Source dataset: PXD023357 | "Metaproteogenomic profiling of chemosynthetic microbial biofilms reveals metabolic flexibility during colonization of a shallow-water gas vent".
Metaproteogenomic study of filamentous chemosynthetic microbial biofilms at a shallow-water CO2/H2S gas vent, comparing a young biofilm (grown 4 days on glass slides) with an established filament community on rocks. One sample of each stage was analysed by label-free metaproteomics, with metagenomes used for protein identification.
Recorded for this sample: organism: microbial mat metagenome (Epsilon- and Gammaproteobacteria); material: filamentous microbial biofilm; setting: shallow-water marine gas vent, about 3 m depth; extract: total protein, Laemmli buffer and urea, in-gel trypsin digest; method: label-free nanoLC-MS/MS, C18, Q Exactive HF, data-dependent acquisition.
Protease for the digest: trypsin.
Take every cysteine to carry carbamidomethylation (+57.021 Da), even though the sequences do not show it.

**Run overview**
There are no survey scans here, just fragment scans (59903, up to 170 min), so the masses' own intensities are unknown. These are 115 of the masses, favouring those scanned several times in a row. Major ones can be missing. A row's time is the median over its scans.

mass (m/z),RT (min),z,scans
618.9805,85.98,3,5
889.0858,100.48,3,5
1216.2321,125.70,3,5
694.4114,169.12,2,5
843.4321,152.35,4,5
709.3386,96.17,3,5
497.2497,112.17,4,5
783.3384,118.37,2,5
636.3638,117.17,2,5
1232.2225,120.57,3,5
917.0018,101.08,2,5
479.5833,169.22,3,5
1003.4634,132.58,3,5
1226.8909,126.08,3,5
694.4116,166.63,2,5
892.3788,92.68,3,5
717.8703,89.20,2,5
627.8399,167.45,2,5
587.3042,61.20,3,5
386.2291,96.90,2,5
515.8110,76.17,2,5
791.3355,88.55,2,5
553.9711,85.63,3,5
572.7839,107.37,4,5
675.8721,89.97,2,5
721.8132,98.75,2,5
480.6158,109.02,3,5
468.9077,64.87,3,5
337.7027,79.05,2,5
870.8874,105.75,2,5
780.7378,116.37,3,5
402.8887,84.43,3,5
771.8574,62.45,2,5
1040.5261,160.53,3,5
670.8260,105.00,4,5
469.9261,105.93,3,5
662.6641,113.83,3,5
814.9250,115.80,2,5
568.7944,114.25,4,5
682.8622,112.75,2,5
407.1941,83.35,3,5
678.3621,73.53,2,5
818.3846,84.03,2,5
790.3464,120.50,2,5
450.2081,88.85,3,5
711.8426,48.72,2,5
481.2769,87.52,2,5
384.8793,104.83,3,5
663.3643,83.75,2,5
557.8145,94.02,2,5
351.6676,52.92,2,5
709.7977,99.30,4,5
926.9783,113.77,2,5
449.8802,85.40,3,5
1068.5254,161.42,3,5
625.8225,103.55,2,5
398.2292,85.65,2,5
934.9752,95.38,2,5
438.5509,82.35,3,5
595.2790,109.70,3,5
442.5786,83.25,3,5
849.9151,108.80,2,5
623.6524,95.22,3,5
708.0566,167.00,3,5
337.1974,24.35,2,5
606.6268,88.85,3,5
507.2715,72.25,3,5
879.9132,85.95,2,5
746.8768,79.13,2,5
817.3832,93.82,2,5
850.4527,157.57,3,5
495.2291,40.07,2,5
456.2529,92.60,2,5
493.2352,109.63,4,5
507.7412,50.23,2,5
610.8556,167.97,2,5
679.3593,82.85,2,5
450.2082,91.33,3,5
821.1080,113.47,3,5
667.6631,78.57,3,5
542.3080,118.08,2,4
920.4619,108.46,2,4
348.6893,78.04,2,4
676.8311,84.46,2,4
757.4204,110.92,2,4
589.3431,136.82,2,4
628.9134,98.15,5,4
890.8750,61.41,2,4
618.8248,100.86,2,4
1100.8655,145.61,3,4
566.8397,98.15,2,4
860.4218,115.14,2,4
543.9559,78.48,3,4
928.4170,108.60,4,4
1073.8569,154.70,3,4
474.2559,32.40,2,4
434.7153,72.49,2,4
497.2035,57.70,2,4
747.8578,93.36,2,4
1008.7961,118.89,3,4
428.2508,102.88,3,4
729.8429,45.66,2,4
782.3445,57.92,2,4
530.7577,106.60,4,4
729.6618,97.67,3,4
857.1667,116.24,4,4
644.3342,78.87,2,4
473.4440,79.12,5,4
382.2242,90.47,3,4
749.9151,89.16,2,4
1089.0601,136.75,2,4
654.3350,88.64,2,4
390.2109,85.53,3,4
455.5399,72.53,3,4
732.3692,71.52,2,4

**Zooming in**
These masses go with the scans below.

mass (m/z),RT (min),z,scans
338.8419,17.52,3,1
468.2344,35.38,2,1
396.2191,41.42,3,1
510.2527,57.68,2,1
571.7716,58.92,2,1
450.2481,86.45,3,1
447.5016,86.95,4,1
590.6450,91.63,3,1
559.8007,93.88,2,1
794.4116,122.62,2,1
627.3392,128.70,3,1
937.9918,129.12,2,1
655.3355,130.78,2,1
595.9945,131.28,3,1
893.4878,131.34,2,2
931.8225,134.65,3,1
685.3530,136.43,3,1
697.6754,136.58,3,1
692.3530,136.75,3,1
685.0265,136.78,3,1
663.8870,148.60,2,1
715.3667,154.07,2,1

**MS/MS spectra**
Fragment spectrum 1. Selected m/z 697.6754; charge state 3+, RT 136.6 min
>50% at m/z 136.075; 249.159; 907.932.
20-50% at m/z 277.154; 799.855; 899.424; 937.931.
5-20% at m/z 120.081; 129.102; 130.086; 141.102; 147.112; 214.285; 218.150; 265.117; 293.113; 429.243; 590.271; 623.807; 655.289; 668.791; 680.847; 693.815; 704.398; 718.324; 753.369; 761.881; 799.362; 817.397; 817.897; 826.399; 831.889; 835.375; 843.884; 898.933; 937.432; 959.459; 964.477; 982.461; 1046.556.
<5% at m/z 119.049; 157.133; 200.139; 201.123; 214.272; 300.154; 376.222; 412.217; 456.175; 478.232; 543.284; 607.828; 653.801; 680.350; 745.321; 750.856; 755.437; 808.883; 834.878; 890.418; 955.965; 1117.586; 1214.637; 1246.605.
Labelled peaks: {"a2": 249.159, "imm. Y": 136.075, "y16^2+": 907.932, "b2": 277.154, "y16-17^2+": 899.424, "y14^2+": 761.881, "y15^2+": 826.399, "y17^2+": 964.477, "y2": 218.150, "y1": 147.112, "internal YE": 293.113, "y15-17^2+": 817.897, "y4": 429.243, "y1-18": 129.102, "y15-18^2+": 817.397, "y1-17": 130.086, "y16-18^2+": 898.933, "b8": 959.459, "y12^2+": 623.807, "y14-17^2+": 753.369, "internal YE-28": 265.117, "y2-18": 200.139, "y7": 755.437, "y5": 543.284, "a3": 412.217, "y13^2+": 680.350, "internal YEY": 456.175, "y12": 1246.605, "y2-17": 201.123, "y17-17^2+": 955.965}
Candidate: YIYEYLGGPIEVINPNAK with a calcium ion in place of two protons (+37.947 Da); the site is not settled [very likely]

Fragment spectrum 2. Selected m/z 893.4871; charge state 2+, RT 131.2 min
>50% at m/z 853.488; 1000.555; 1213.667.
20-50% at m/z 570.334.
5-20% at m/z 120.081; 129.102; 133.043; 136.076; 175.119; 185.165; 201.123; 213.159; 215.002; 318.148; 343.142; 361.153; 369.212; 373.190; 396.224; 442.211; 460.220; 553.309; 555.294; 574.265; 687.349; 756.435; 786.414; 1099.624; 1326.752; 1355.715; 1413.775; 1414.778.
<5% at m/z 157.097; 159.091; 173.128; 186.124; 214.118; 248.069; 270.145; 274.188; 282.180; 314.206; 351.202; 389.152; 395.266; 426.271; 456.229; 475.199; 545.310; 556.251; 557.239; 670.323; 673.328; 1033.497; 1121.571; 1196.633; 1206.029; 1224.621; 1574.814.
Labelled peaks: {"y8": 853.488, "y9": 1000.555, "y11": 1213.667, "y5": 570.334, "internal ICS-18": 343.142, "b4-18": 442.211, "y10": 1099.624, "b3": 373.190, "b2": 213.159, "a2": 185.165, "imm. C(cam)": 133.043, "y1": 175.119, "b4": 460.220, "internal ICS": 361.153, "b7": 786.414, "y12": 1326.752, "imm. F": 120.081, "b5-18": 555.294, "y13 isotope": 1414.778, "internal SI": 201.123, "y7": 756.435, "y13": 1413.775, "b6": 687.349, "internal VPQA": 396.224, "y5-17": 553.309, "internal SI-28": 173.128, "internal CS": 248.069, "b6-17": 670.323, "y11-17": 1196.633, "internal CSIN": 475.199, "internal NV": 214.118, "y2": 274.188, "internal NV-28": 186.124}
Candidate: VICSINVFPSVPQAVR [near certain]

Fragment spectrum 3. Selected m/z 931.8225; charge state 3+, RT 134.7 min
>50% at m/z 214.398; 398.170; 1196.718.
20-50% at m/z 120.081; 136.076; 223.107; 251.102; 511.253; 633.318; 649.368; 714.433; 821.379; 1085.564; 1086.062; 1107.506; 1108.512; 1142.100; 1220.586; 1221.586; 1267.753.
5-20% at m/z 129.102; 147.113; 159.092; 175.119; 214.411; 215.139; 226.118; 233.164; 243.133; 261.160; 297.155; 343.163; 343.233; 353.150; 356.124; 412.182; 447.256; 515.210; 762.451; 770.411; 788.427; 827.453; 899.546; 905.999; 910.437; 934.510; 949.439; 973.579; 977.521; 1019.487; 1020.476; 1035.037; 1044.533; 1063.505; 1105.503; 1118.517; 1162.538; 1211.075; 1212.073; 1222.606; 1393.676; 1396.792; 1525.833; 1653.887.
Labelled peaks: {"b3": 398.170, "y11": 1196.718, "b2": 251.102, "y21^2+ isotope": 1086.062, "y6": 714.433, "b4": 511.253, "y22^2+": 1142.100, "y21^2+": 1085.564, "imm. F": 120.081, "a2": 223.107, "imm. Y": 136.076, "y12": 1267.753, "y20^2+": 1035.037, "y8": 899.546, "y19^2+": 977.521, "internal FI-28": 233.164, "y14": 1525.833, "internal IT": 215.139, "y1": 175.119, "internal FI": 261.160, "y15^2+": 827.453, "y13": 1396.792, "y15": 1653.887}
Candidate: SYFIITDSGGVQEEAPSLGKPVLVMR [near certain]

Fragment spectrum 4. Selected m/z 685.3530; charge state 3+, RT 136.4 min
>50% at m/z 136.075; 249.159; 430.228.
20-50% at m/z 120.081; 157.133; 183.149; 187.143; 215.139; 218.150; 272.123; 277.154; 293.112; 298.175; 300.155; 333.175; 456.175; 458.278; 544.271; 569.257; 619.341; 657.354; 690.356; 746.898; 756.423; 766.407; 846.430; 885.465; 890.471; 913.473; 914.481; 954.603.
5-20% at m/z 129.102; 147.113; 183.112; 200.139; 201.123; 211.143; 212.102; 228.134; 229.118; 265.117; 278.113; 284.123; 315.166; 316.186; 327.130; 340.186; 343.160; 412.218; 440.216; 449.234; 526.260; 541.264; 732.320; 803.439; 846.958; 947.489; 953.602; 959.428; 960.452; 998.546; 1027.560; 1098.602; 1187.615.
Relative to scan 1, this peptide measures about 36.97 Da lighter. Shared peaks include that scan's b2, y1 and y2.
Labelled peaks: {"y4": 430.228, "imm. Y": 136.075, "a2": 249.159, "y6": 657.354, "y8": 885.465, "y2": 218.150, "internal PI-28": 183.149, "y5": 544.271, "internal YE": 293.112, "b2": 277.154, "y7": 756.423, "internal YEY": 456.175, "y3": 333.175, "b4": 569.257, "a3": 412.218, "b5": 732.320, "y1": 147.113, "y2-17": 201.123, "internal IN": 228.134, "internal NP": 212.102, "b3": 440.216, "y2-18": 200.139, "y1-18": 129.102, "internal PIE": 340.186, "internal YE-28": 265.117, "internal PN[Deamidated]A": 284.123, "internal EV": 229.118, "a4": 541.264, "internal PI": 211.143, "internal NPN[Deamidated]": 327.130, "y3-18": 315.166, "y9": 998.546}
Candidate: YIYEYLGGPIEVINPN[Deamidated]AK [near certain]

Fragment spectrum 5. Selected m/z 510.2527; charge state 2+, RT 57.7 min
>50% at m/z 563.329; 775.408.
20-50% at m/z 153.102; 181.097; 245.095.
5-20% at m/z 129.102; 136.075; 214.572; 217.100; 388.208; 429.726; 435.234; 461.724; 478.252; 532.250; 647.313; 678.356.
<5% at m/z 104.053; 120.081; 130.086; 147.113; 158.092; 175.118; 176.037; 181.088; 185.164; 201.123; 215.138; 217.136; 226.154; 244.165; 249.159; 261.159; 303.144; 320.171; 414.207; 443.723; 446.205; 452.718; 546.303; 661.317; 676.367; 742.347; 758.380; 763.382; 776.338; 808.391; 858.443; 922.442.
Labelled peaks: {"y6": 775.408, "y4": 563.329, "b2": 245.095, "b2-64": 181.097, "p-64^2+": 478.252, "a2": 217.100, "y5": 678.356, "y1-18": 129.102, "internal PDYR": 532.250, "imm. Y": 136.075, "y7-64^2+": 429.726, "y6^2+": 388.208, "y7^2+": 461.724, "y4-17": 546.303, "y2": 244.165, "y7": 922.442, "internal YR": 320.171, "y1": 147.113, "y6-17": 758.380, "y7-64": 858.443, "imm. M": 104.053, "y1-17": 130.086, "b6": 776.338, "y7-18^2+": 452.718, "y2-18": 226.154}
Candidate: PM[Oxidation]PDYRPK [near certain]

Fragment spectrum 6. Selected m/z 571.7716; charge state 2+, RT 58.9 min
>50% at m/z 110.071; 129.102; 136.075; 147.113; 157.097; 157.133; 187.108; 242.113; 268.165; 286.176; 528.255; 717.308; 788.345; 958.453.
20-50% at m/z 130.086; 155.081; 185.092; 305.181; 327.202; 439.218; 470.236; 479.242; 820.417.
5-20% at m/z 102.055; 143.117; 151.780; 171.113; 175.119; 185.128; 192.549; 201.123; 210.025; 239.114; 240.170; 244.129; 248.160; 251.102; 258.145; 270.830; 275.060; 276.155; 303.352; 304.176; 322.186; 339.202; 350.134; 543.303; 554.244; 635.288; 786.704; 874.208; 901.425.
Labelled peaks: {"y6": 788.345, "b3": 242.113, "internal PGI": 268.165, "y1": 147.113, "y8": 958.453, "y1-18": 129.102, "a2": 157.097, "imm. Y": 136.075, "y9^2+": 528.255, "internal IA-28": 157.133, "y5": 717.308, "y1-17": 130.086, "b2": 185.092, "internal PG": 155.081, "y3": 439.218, "y7": 901.425, "y4": 554.244, "internal AYD": 350.134, "internal IA": 185.128, "imm. E": 102.055, "internal GI-28": 143.117, "internal PGIA": 339.202, "y2-18": 258.145, "internal GI": 171.113, "y2": 276.155}
Candidate: SPGIAYDYEK [near certain]

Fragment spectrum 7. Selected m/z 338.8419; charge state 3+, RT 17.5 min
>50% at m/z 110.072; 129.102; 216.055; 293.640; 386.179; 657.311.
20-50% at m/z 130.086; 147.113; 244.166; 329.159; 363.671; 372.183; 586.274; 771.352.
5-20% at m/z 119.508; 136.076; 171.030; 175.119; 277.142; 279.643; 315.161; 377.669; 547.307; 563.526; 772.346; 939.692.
Labelled peaks: {"y1-18": 129.102, "b6^2+": 386.179, "b4^2+": 293.640, "imm. H": 110.072, "b5": 657.311, "y1": 147.113, "b5^2+": 329.159, "b6": 771.352, "y2": 244.166, "b4": 586.274, "y1-17": 130.086, "b6-17^2+": 377.669, "imm. Y": 136.076, "b2-17": 277.142}
Candidate: HRYEANPK [near certain]

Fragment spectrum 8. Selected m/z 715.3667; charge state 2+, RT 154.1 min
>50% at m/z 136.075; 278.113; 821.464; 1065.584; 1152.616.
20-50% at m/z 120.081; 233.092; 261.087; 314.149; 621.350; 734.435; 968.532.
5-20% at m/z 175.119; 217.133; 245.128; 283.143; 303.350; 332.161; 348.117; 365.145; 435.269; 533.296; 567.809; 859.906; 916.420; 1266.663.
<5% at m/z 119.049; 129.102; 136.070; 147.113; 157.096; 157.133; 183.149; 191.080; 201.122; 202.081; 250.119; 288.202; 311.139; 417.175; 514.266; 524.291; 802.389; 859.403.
Labelled peaks: {"y8": 1065.584, "imm. Y": 136.075, "y6": 821.464, "b2": 278.113, "y9": 1152.616, "y7": 968.532, "y4": 621.350, "imm. F": 120.081, "internal SPF-18": 314.149, "y5": 734.435, "b2-17": 261.087, "y3": 435.269, "y1": 175.119, "internal PF-28": 217.133, "y8^2+": 533.296, "b3": 365.145, "y10": 1266.663, "b3-17": 348.117, "internal PF": 245.128, "internal SPF": 332.161, "y9-18^2+": 567.809, "internal NS": 202.081, "y2": 288.202, "a2": 250.119, "y8-18^2+": 524.291, "internal SL": 201.122}
Candidate: YNSPFSLWFLR [near certain]

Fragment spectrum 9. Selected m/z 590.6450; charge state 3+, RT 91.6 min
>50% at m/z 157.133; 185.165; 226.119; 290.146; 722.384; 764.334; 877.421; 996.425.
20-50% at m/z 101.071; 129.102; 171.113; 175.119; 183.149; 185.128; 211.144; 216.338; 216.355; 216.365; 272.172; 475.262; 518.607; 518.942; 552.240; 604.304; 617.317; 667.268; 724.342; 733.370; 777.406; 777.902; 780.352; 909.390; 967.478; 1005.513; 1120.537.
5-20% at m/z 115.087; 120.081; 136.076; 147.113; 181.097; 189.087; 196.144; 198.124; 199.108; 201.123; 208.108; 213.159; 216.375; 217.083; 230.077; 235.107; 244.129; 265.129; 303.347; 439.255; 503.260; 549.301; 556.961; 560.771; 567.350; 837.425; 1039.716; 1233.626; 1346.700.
Labelled peaks: {"y12^2+": 722.384, "y6": 764.334, "y7": 877.421, "y1": 175.119, "y9": 1120.537, "y13-17^2+": 777.902, "a2": 171.113, "y10^2+": 617.317, "imm. Q": 101.071, "y13-18^2+": 777.406, "y8": 1005.513, "y5": 604.304, "y4": 475.262, "b2": 199.108, "y9^2+": 560.771, "y10": 1233.626, "internal PIID": 439.255, "y8^2+": 503.260, "internal PIIDK": 567.350, "b2-18": 181.097, "y11": 1346.700, "y14^3+": 556.961}
Candidate: TPQPIIDKLCETAQR [near certain]

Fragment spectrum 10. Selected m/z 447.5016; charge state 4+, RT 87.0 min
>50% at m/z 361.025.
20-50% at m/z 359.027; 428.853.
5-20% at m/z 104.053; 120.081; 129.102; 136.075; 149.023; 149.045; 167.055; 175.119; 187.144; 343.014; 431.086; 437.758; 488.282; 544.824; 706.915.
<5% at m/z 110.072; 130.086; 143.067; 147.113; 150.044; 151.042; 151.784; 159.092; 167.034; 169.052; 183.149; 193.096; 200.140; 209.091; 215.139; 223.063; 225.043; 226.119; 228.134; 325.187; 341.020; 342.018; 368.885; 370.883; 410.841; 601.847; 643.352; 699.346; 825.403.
Labelled peaks: {"y8^2+": 488.282, "y12^2+": 706.915, "y1": 175.119, "y9^2+": 544.824, "imm. M": 104.053, "y7^2+": 437.758, "y10^2+": 601.847, "y5-17": 643.352, "b6": 699.346}
Candidate: MDKPLNITTIETVRR [very likely]

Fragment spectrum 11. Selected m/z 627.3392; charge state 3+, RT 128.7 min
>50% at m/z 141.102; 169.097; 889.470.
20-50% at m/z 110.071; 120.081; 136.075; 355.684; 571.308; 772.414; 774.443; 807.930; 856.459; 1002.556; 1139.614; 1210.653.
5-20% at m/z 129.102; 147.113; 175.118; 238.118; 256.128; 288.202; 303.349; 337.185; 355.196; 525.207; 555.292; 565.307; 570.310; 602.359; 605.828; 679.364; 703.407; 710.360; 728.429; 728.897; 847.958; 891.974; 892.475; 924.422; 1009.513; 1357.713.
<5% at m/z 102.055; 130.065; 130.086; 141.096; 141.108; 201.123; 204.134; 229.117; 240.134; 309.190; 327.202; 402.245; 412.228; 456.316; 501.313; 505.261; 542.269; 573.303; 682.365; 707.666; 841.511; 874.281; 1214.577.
Labelled peaks: {"a2": 141.102, "b2": 169.097, "y8": 889.470, "y16^2+": 856.459, "y9": 1002.556, "y14^2+": 772.414, "y15^2+": 807.930, "y10": 1139.614, "imm. F": 120.081, "y7": 774.443, "y11": 1210.653, "y16^3+": 571.308, "imm. H": 110.071, "y12^2+": 679.364, "y6": 703.407, "y1": 175.118, "y12": 1357.713, "y10^2+": 570.310, "internal PAS": 256.128, "y5": 602.359, "b4": 337.185, "internal PAS-18": 238.118, "y11^2+": 605.828, "internal PASV": 355.196, "y17^2+": 891.974, "y13^2+": 728.897, "internal PASVFA": 573.303, "internal APA": 240.134, "internal TV": 201.123, "y4": 501.313, "y3": 402.245, "internal LD": 229.117, "internal VLN": 327.202, "a4": 309.190}
Candidate: PAPASVFAHLDATTVLNR [near certain]

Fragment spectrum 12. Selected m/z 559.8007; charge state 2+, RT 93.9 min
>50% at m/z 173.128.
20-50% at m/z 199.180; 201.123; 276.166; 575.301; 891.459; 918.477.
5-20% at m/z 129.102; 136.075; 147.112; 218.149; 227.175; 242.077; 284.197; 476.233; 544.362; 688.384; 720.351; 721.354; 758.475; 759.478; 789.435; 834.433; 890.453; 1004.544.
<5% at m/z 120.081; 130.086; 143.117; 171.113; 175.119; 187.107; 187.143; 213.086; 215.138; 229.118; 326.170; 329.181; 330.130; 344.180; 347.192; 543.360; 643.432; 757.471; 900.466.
Labelled peaks: {"a2": 173.128, "b2": 201.123, "y8": 918.477, "y5": 575.301, "y7": 789.435, "y2": 218.149, "y4": 476.233, "y1-18": 129.102, "y1": 147.112, "y6": 688.384, "internal IET-18": 326.170, "y8-18": 900.466, "y3": 347.192, "internal IET": 344.180, "y3-18": 329.181, "internal VE": 229.118, "y1-17": 130.086, "internal TI-28": 187.143, "internal TI": 215.138, "internal EEA": 330.130}
Candidate: SIETIVEEAK [near certain]

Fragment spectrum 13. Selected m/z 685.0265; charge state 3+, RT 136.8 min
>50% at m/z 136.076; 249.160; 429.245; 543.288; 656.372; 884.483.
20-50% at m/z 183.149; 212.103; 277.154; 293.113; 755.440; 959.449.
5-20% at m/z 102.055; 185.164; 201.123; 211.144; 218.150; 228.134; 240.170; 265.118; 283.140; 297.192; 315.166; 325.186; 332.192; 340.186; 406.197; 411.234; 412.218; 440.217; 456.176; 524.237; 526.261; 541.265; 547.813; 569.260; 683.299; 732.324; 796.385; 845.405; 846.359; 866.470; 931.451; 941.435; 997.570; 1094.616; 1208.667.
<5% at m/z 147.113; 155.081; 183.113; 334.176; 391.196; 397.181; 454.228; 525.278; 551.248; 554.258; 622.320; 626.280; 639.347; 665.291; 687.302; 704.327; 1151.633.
Against scan 4, this peptide measures about 0.98 Da lighter. The peaks in common include scan 4's b2, b3, b4, b5, y1 and y2. Moved by the same mass: that scan's y3 to 332.192, y4 to 429.245, y5 to 543.288, y6 to 656.372, y7 to 755.440.
Labelled peaks: {"y4": 429.245, "a2": 249.160, "y6": 656.372, "y5": 543.288, "y8": 884.483, "imm. Y": 136.076, "y7": 755.440, "internal PI-28": 183.149, "b8": 959.449, "b2": 277.154, "internal YE": 293.113, "internal NP": 212.103, "internal YEY": 456.176, "b4": 569.260, "internal PNA": 283.140, "a3": 412.218, "y5-17": 526.261, "internal PIE": 340.186, "b3": 440.217, "b5": 732.324, "y12": 1208.667, "internal IN": 228.134, "y9": 997.570, "y2": 218.150, "internal YE-28": 265.118, "y8-18": 866.470, "internal IYE": 406.197, "a8": 931.451, "internal PI": 211.144, "y10": 1094.616, "y3": 332.192, "y3-17": 315.166, "y10^2+": 547.813, "y2-17": 201.123, "imm. E": 102.055, "internal INP": 325.186, "b6": 845.405, "a4": 541.265, "y4-18": 411.234, "b8-18": 941.435, "internal NPNA": 397.181, "internal YLGG": 391.196, "a5": 704.327, "y11": 1151.633, "internal YLG": 334.176, "b4-18": 551.248, "internal GP": 155.081, "y1": 147.113, "y6-17": 639.347}
Candidate: YIYEYLGGPIEVINPNAK [near certain]

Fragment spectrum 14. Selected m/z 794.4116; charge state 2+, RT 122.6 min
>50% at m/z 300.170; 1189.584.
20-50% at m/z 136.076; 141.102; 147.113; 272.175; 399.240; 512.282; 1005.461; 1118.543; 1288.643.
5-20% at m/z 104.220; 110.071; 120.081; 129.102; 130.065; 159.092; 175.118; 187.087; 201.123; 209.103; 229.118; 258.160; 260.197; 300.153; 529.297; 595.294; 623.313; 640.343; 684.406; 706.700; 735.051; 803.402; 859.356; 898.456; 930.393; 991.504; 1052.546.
Labelled peaks: {"b2": 300.170, "y10": 1189.584, "y11": 1288.643, "a2": 272.175, "y8": 1005.461, "y9": 1118.543, "imm. Y": 136.076, "b3": 399.240, "y4": 512.282, "y1": 147.113, "imm. H": 110.071, "y6": 803.402, "y1-18": 129.102, "y10^2+": 595.294, "y5-17": 623.313, "internal LS": 201.123, "imm. W": 159.092, "y2": 260.197, "internal DL": 229.118, "y5": 640.343}
Candidate: LWVALSDYQHDLK [near certain]

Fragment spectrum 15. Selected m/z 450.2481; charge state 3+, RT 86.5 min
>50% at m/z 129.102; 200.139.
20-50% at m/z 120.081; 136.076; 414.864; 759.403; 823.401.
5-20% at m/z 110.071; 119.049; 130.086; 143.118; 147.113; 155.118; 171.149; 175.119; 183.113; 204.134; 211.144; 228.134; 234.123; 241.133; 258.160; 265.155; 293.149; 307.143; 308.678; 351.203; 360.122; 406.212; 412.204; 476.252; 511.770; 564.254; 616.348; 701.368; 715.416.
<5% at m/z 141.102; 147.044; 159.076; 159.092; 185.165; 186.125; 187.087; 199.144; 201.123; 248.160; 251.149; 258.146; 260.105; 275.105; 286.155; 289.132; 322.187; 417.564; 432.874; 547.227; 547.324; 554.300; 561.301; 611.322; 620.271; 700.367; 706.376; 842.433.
Labelled peaks: {"y1-18": 129.102, "a2": 200.139, "y7": 823.401, "imm. F": 120.081, "y7-64": 759.403, "y1": 147.113, "y7^2+": 412.204, "y2": 204.134, "b2": 228.134, "y8^2+": 476.252, "y1-17": 130.086, "y3": 351.203, "y9^2+": 511.770, "internal PDM[Oxidation]": 360.122, "y10^2+": 561.301, "y5": 611.322, "internal PDM[Oxidation]LF": 620.271, "y5-64": 547.324, "y2-18": 186.125}
Candidate: NLVAKPDM[Oxidation]LFGK [near certain]

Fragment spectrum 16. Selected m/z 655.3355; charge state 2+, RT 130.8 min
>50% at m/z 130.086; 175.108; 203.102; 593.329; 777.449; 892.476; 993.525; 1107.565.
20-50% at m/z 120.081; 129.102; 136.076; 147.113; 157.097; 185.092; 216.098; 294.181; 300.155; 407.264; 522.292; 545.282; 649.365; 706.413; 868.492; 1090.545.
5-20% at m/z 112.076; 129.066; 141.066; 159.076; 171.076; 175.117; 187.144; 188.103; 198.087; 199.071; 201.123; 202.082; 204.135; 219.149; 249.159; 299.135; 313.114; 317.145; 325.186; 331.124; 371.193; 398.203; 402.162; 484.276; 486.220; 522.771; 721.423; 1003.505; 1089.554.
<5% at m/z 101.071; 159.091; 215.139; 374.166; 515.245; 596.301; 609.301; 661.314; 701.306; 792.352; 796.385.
Labelled peaks: {"y1-17": 130.086, "a2": 175.108, "y10": 1107.565, "y5": 593.329, "y8": 892.476, "y7": 777.449, "y9": 993.525, "b2": 203.102, "y6": 706.413, "y2": 294.181, "y3": 407.264, "internal TN": 216.098, "y1": 147.113, "y4": 522.292, "imm. F": 120.081, "y1-18": 129.102, "internal DAL": 300.155, "b2-18": 185.092, "y10-17": 1090.545, "y10-18^2+": 545.282, "internal TN-28": 188.103, "internal NTDA": 402.162, "b3-18": 299.135, "y10-18": 1089.554, "b3": 317.145, "internal NTD-18": 313.114, "internal TN-18": 198.087, "internal DALA": 371.193, "internal NTD": 331.124, "y11-17^2+": 596.301}
Candidate: TTNTDALADLFK [near certain]

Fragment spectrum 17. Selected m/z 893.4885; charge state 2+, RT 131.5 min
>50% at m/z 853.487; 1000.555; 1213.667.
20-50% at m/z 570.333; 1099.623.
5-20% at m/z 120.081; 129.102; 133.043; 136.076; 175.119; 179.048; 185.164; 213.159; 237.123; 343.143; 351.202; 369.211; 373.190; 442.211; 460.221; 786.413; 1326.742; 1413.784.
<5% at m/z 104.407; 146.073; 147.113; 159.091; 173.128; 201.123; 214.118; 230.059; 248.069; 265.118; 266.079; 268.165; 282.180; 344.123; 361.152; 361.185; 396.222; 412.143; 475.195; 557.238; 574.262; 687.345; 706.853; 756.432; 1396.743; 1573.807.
Same precursor as scan 2 and at about the same time. Recurring here: that scan's y5, y7, y8, y9, y10, y11, y12 and y13.
Labelled peaks: {"y9": 1000.555, "y8": 853.487, "y11": 1213.667, "y5": 570.333, "y10": 1099.623, "imm. C(cam)": 133.043, "y13": 1413.784, "b4-18": 442.211, "b3": 373.190, "a2": 185.164, "b4": 460.221, "y12": 1326.742, "b7": 786.413, "y1": 175.119, "internal ICS-18": 343.143, "b2": 213.159, "imm. F": 120.081, "internal ICS": 361.152, "y14": 1573.807, "internal NV": 214.118, "y13-17": 1396.743, "b6": 687.345, "y7": 756.432, "internal NVF": 361.185, "internal CS": 248.069, "internal SI-28": 173.128, "internal CSIN": 475.195, "internal SI": 201.123, "internal CS-18": 230.059, "internal VPQA": 396.222}
Candidate: VICSINVFPSVPQAVR [near certain]

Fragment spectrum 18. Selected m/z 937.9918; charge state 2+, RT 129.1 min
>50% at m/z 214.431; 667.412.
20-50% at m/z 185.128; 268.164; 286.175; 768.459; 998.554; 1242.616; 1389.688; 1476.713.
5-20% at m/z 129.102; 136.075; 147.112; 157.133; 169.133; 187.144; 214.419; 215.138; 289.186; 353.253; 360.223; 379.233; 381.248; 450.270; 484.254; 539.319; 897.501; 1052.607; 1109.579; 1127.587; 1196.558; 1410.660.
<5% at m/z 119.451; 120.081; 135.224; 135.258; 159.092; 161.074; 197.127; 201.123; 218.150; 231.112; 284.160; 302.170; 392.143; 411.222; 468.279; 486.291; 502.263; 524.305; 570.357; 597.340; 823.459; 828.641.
Labelled peaks: {"y7": 667.412, "y14": 1476.713, "b3-18": 268.164, "b3": 286.175, "y8": 768.459, "y12": 1242.616, "y10": 998.554, "y13": 1389.688, "b2": 185.128, "internal LT-28": 187.144, "y11": 1127.587, "b4-18": 381.248, "y3": 289.186, "y9": 897.501, "y4": 360.223, "a2": 157.133, "y1": 147.112, "internal PPLAA": 450.270, "y1-18": 129.102, "internal LT": 215.138, "y11-18": 1109.579, "internal PPLA": 379.233, "b5": 486.291, "y2-17": 201.123, "y2": 218.150, "internal TIS": 302.170, "b5-18": 468.279, "internal FDE": 392.143, "internal TIS-18": 284.160, "imm. F": 120.081, "y6": 570.357, "internal LT-18": 197.127}
Candidate: ALTISFDETETPPLAAAK [near certain]

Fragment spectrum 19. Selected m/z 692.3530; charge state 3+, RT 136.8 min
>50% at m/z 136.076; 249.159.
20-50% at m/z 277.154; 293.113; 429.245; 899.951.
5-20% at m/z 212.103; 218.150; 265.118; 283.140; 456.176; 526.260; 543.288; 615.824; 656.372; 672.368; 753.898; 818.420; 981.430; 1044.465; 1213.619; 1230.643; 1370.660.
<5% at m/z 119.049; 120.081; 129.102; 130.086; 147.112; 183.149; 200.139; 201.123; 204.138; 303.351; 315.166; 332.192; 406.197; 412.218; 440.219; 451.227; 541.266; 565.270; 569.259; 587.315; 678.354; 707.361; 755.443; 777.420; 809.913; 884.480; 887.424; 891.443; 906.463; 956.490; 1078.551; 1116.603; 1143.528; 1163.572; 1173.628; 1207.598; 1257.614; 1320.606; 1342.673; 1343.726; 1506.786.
Compared with scan 13, this peptide measures about 21.98 Da heavier. Recurring here: scan 13's b4, y1, y2, y3, y4, y5, y6 and y7. Moved by the same mass: that scan's y8 to 906.463, y10 to 1116.603, y11 to 1173.628, y12 to 1230.643.
Labelled peaks: {"imm. Y": 136.076, "a2": 249.159, "y16^2+": 899.951, "internal YE": 293.113, "y4": 429.245, "b2": 277.154, "y12": 1230.643, "y14^2+": 753.898, "internal YEY": 456.176, "internal IE[Cation:Na]": 265.118, "y5": 543.288, "y13^2+": 672.368, "y15^2+": 818.420, "y2": 218.150, "y12^2+": 615.824, "internal NP": 212.103, "y5-17": 526.260, "internal PNA": 283.140, "y6": 656.372, "y12-17": 1213.619, "y10": 1116.603, "y7": 755.443, "y13": 1343.726, "y1": 147.112, "y1-18": 129.102, "y11": 1173.628, "b4": 569.259, "y8": 906.463, "a3": 412.218, "y16-17^2+": 891.443, "y1-17": 130.086, "y17^2+": 956.490, "b11": 1320.606, "y14": 1506.786, "internal IYE": 406.197, "y11^2+": 587.315, "b3": 440.219, "y3-17": 315.166, "a4": 541.266, "y2-18": 200.139, "y15-17^2+": 809.913, "y3": 332.192, "y2-17": 201.123}
Candidate: YIYEYLGGPIEVINPNAK plus a sodium ion in place of a proton (+21.982 Da), site not determined [very likely]

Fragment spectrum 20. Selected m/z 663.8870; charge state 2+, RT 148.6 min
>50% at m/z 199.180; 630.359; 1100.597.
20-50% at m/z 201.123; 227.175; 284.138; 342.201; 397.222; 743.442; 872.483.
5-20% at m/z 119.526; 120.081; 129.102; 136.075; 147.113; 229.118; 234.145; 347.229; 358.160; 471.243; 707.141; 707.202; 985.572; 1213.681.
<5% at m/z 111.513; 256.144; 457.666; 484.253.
Labelled peaks: nothing assigned
Candidate: unidentified

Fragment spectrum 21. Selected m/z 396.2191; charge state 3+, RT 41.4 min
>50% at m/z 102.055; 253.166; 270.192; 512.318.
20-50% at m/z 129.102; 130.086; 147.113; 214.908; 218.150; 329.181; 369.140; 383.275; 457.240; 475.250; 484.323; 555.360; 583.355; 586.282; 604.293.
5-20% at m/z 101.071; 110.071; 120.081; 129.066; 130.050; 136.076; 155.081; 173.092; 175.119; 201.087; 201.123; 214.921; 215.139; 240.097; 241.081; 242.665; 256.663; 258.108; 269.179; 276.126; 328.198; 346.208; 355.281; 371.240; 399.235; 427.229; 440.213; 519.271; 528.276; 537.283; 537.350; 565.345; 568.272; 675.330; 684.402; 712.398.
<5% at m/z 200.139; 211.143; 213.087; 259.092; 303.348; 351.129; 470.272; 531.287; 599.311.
Labelled peaks: {"b4": 512.318, "b2-17": 253.166, "b2": 270.192, "imm. E": 102.055, "b5": 583.355, "y1-18": 129.102, "y1": 147.113, "y4": 475.250, "y2": 218.150, "y5-18": 586.282, "y3-17": 329.181, "y4-18": 457.240, "y5": 604.293, "a4": 484.323, "y1-17": 130.086, "b3": 383.275, "a5": 555.360, "y9^2+": 537.283, "y6": 675.330, "internal EE-18": 241.081, "y3-18": 328.198, "y3": 346.208, "internal RIE": 399.235, "a3": 355.281, "internal EQ-18": 240.097, "b6": 712.398, "b5-18": 565.345, "imm. Q": 101.071, "y9-18^2+": 528.276, "y2-17": 201.123, "a6": 684.402, "b4^2+": 256.663, "internal EA": 201.087, "internal EQ": 258.108, "internal EA-28": 173.092, "y2-18": 200.139, "internal RIEA": 470.272, "internal EE": 259.092}
Candidate: IRIEAEEQAK [near certain]

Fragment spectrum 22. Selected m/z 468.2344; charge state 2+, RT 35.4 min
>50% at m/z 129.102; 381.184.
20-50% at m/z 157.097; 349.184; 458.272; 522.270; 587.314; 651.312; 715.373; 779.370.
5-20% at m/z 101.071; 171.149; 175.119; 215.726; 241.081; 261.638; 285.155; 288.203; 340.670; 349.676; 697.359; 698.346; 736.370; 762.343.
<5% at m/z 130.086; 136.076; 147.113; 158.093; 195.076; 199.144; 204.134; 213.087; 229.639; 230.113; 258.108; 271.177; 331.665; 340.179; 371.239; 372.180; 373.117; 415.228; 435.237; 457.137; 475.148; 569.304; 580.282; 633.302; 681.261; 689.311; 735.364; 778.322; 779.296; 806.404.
Labelled peaks: {"a2": 129.102, "y6-18^2+": 381.184, "y6-64": 715.373, "y5-64": 587.314, "y5": 651.312, "y4": 522.270, "y6": 779.370, "y4-64": 458.272, "b2": 157.097, "y1": 175.119, "imm. Q": 101.071, "y2": 288.203, "y6-17": 762.343, "b3": 285.155, "y4^2+": 261.638, "y3": 435.237, "internal QE": 258.108, "y4-64^2+": 229.639, "y3-64": 371.239, "y2-17": 271.177, "internal QE-28": 230.113, "y1-17": 158.093, "y5-18": 633.302}
Candidate: GVQESM[Oxidation]LR [very likely]

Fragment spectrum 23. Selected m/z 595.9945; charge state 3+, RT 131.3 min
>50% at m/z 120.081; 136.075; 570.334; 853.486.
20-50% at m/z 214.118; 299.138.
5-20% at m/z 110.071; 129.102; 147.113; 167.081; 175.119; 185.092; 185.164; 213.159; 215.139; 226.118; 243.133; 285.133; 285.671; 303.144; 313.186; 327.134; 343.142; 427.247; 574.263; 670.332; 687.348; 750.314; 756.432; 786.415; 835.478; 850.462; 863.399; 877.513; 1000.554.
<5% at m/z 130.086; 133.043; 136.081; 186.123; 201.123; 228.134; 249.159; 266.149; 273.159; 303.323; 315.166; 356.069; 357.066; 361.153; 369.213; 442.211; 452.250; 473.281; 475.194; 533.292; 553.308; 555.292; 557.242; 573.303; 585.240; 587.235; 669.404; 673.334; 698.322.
The same neutral mass as scan 17, in a different charge state and at about the same time. Shared peaks include that scan's b2, b6, b7, y1, y5, y7, y8 and y9.
Labelled peaks: {"y8": 853.486, "imm. F": 120.081, "y5": 570.334, "internal NV": 214.118, "b7": 786.415, "a2": 185.164, "b6": 687.348, "y7": 756.432, "y1": 175.119, "y8^2+": 427.247, "y5^2+": 285.671, "internal PS-18": 167.081, "b2": 213.159, "y9": 1000.554, "internal PQ": 226.118, "internal PS": 185.092, "y8-18": 835.478, "internal ICS-18": 343.142, "y5-17": 553.308, "b4-18": 442.211, "y4": 473.281, "y6": 669.404, "internal CSIN": 475.194, "internal NV-28": 186.123, "imm. C(cam)": 133.043, "internal ICS": 361.153, "internal SI": 201.123, "b5": 573.303, "b5-18": 555.292, "internal IN": 228.134, "internal SIN": 315.166}
Candidate: VICSINVFPSVPQAVR [near certain]

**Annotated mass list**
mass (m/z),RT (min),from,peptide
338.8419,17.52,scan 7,HRYEANPK
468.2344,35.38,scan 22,GVQESM[Oxidation]LR
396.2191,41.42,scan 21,IRIEAEEQAK
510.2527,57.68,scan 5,PM[Oxidation]PDYRPK
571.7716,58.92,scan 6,SPGIAYDYEK
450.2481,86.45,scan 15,NLVAKPDM[Oxidation]LFGK
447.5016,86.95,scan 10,MDKPLNITTIETVRR
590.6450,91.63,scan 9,TPQPIIDKLCETAQR
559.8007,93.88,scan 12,SIETIVEEAK
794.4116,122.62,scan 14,LWVALSDYQHDLK
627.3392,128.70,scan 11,PAPASVFAHLDATTVLNR
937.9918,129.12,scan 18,ALTISFDETETPPLAAAK
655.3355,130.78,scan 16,TTNTDALADLFK
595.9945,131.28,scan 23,VICSINVFPSVPQAVR
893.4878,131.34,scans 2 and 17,VICSINVFPSVPQAVR
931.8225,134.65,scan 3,SYFIITDSGGVQEEAPSLGKPVLVMR
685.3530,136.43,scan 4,YIYEYLGGPIEVINPN[Deamidated]AK
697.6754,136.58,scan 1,YIYEYLGGPIEVINPNAK with a calcium ion in place of two protons (+37.947 Da); the site is not settled
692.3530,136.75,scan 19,"YIYEYLGGPIEVINPNAK and a sodium ion in place of a proton (+21.982 Da), position not fixed by the fragments"
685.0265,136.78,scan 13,YIYEYLGGPIEVINPNAK
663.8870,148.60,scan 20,unknown
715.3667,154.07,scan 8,YNSPFSLWFLR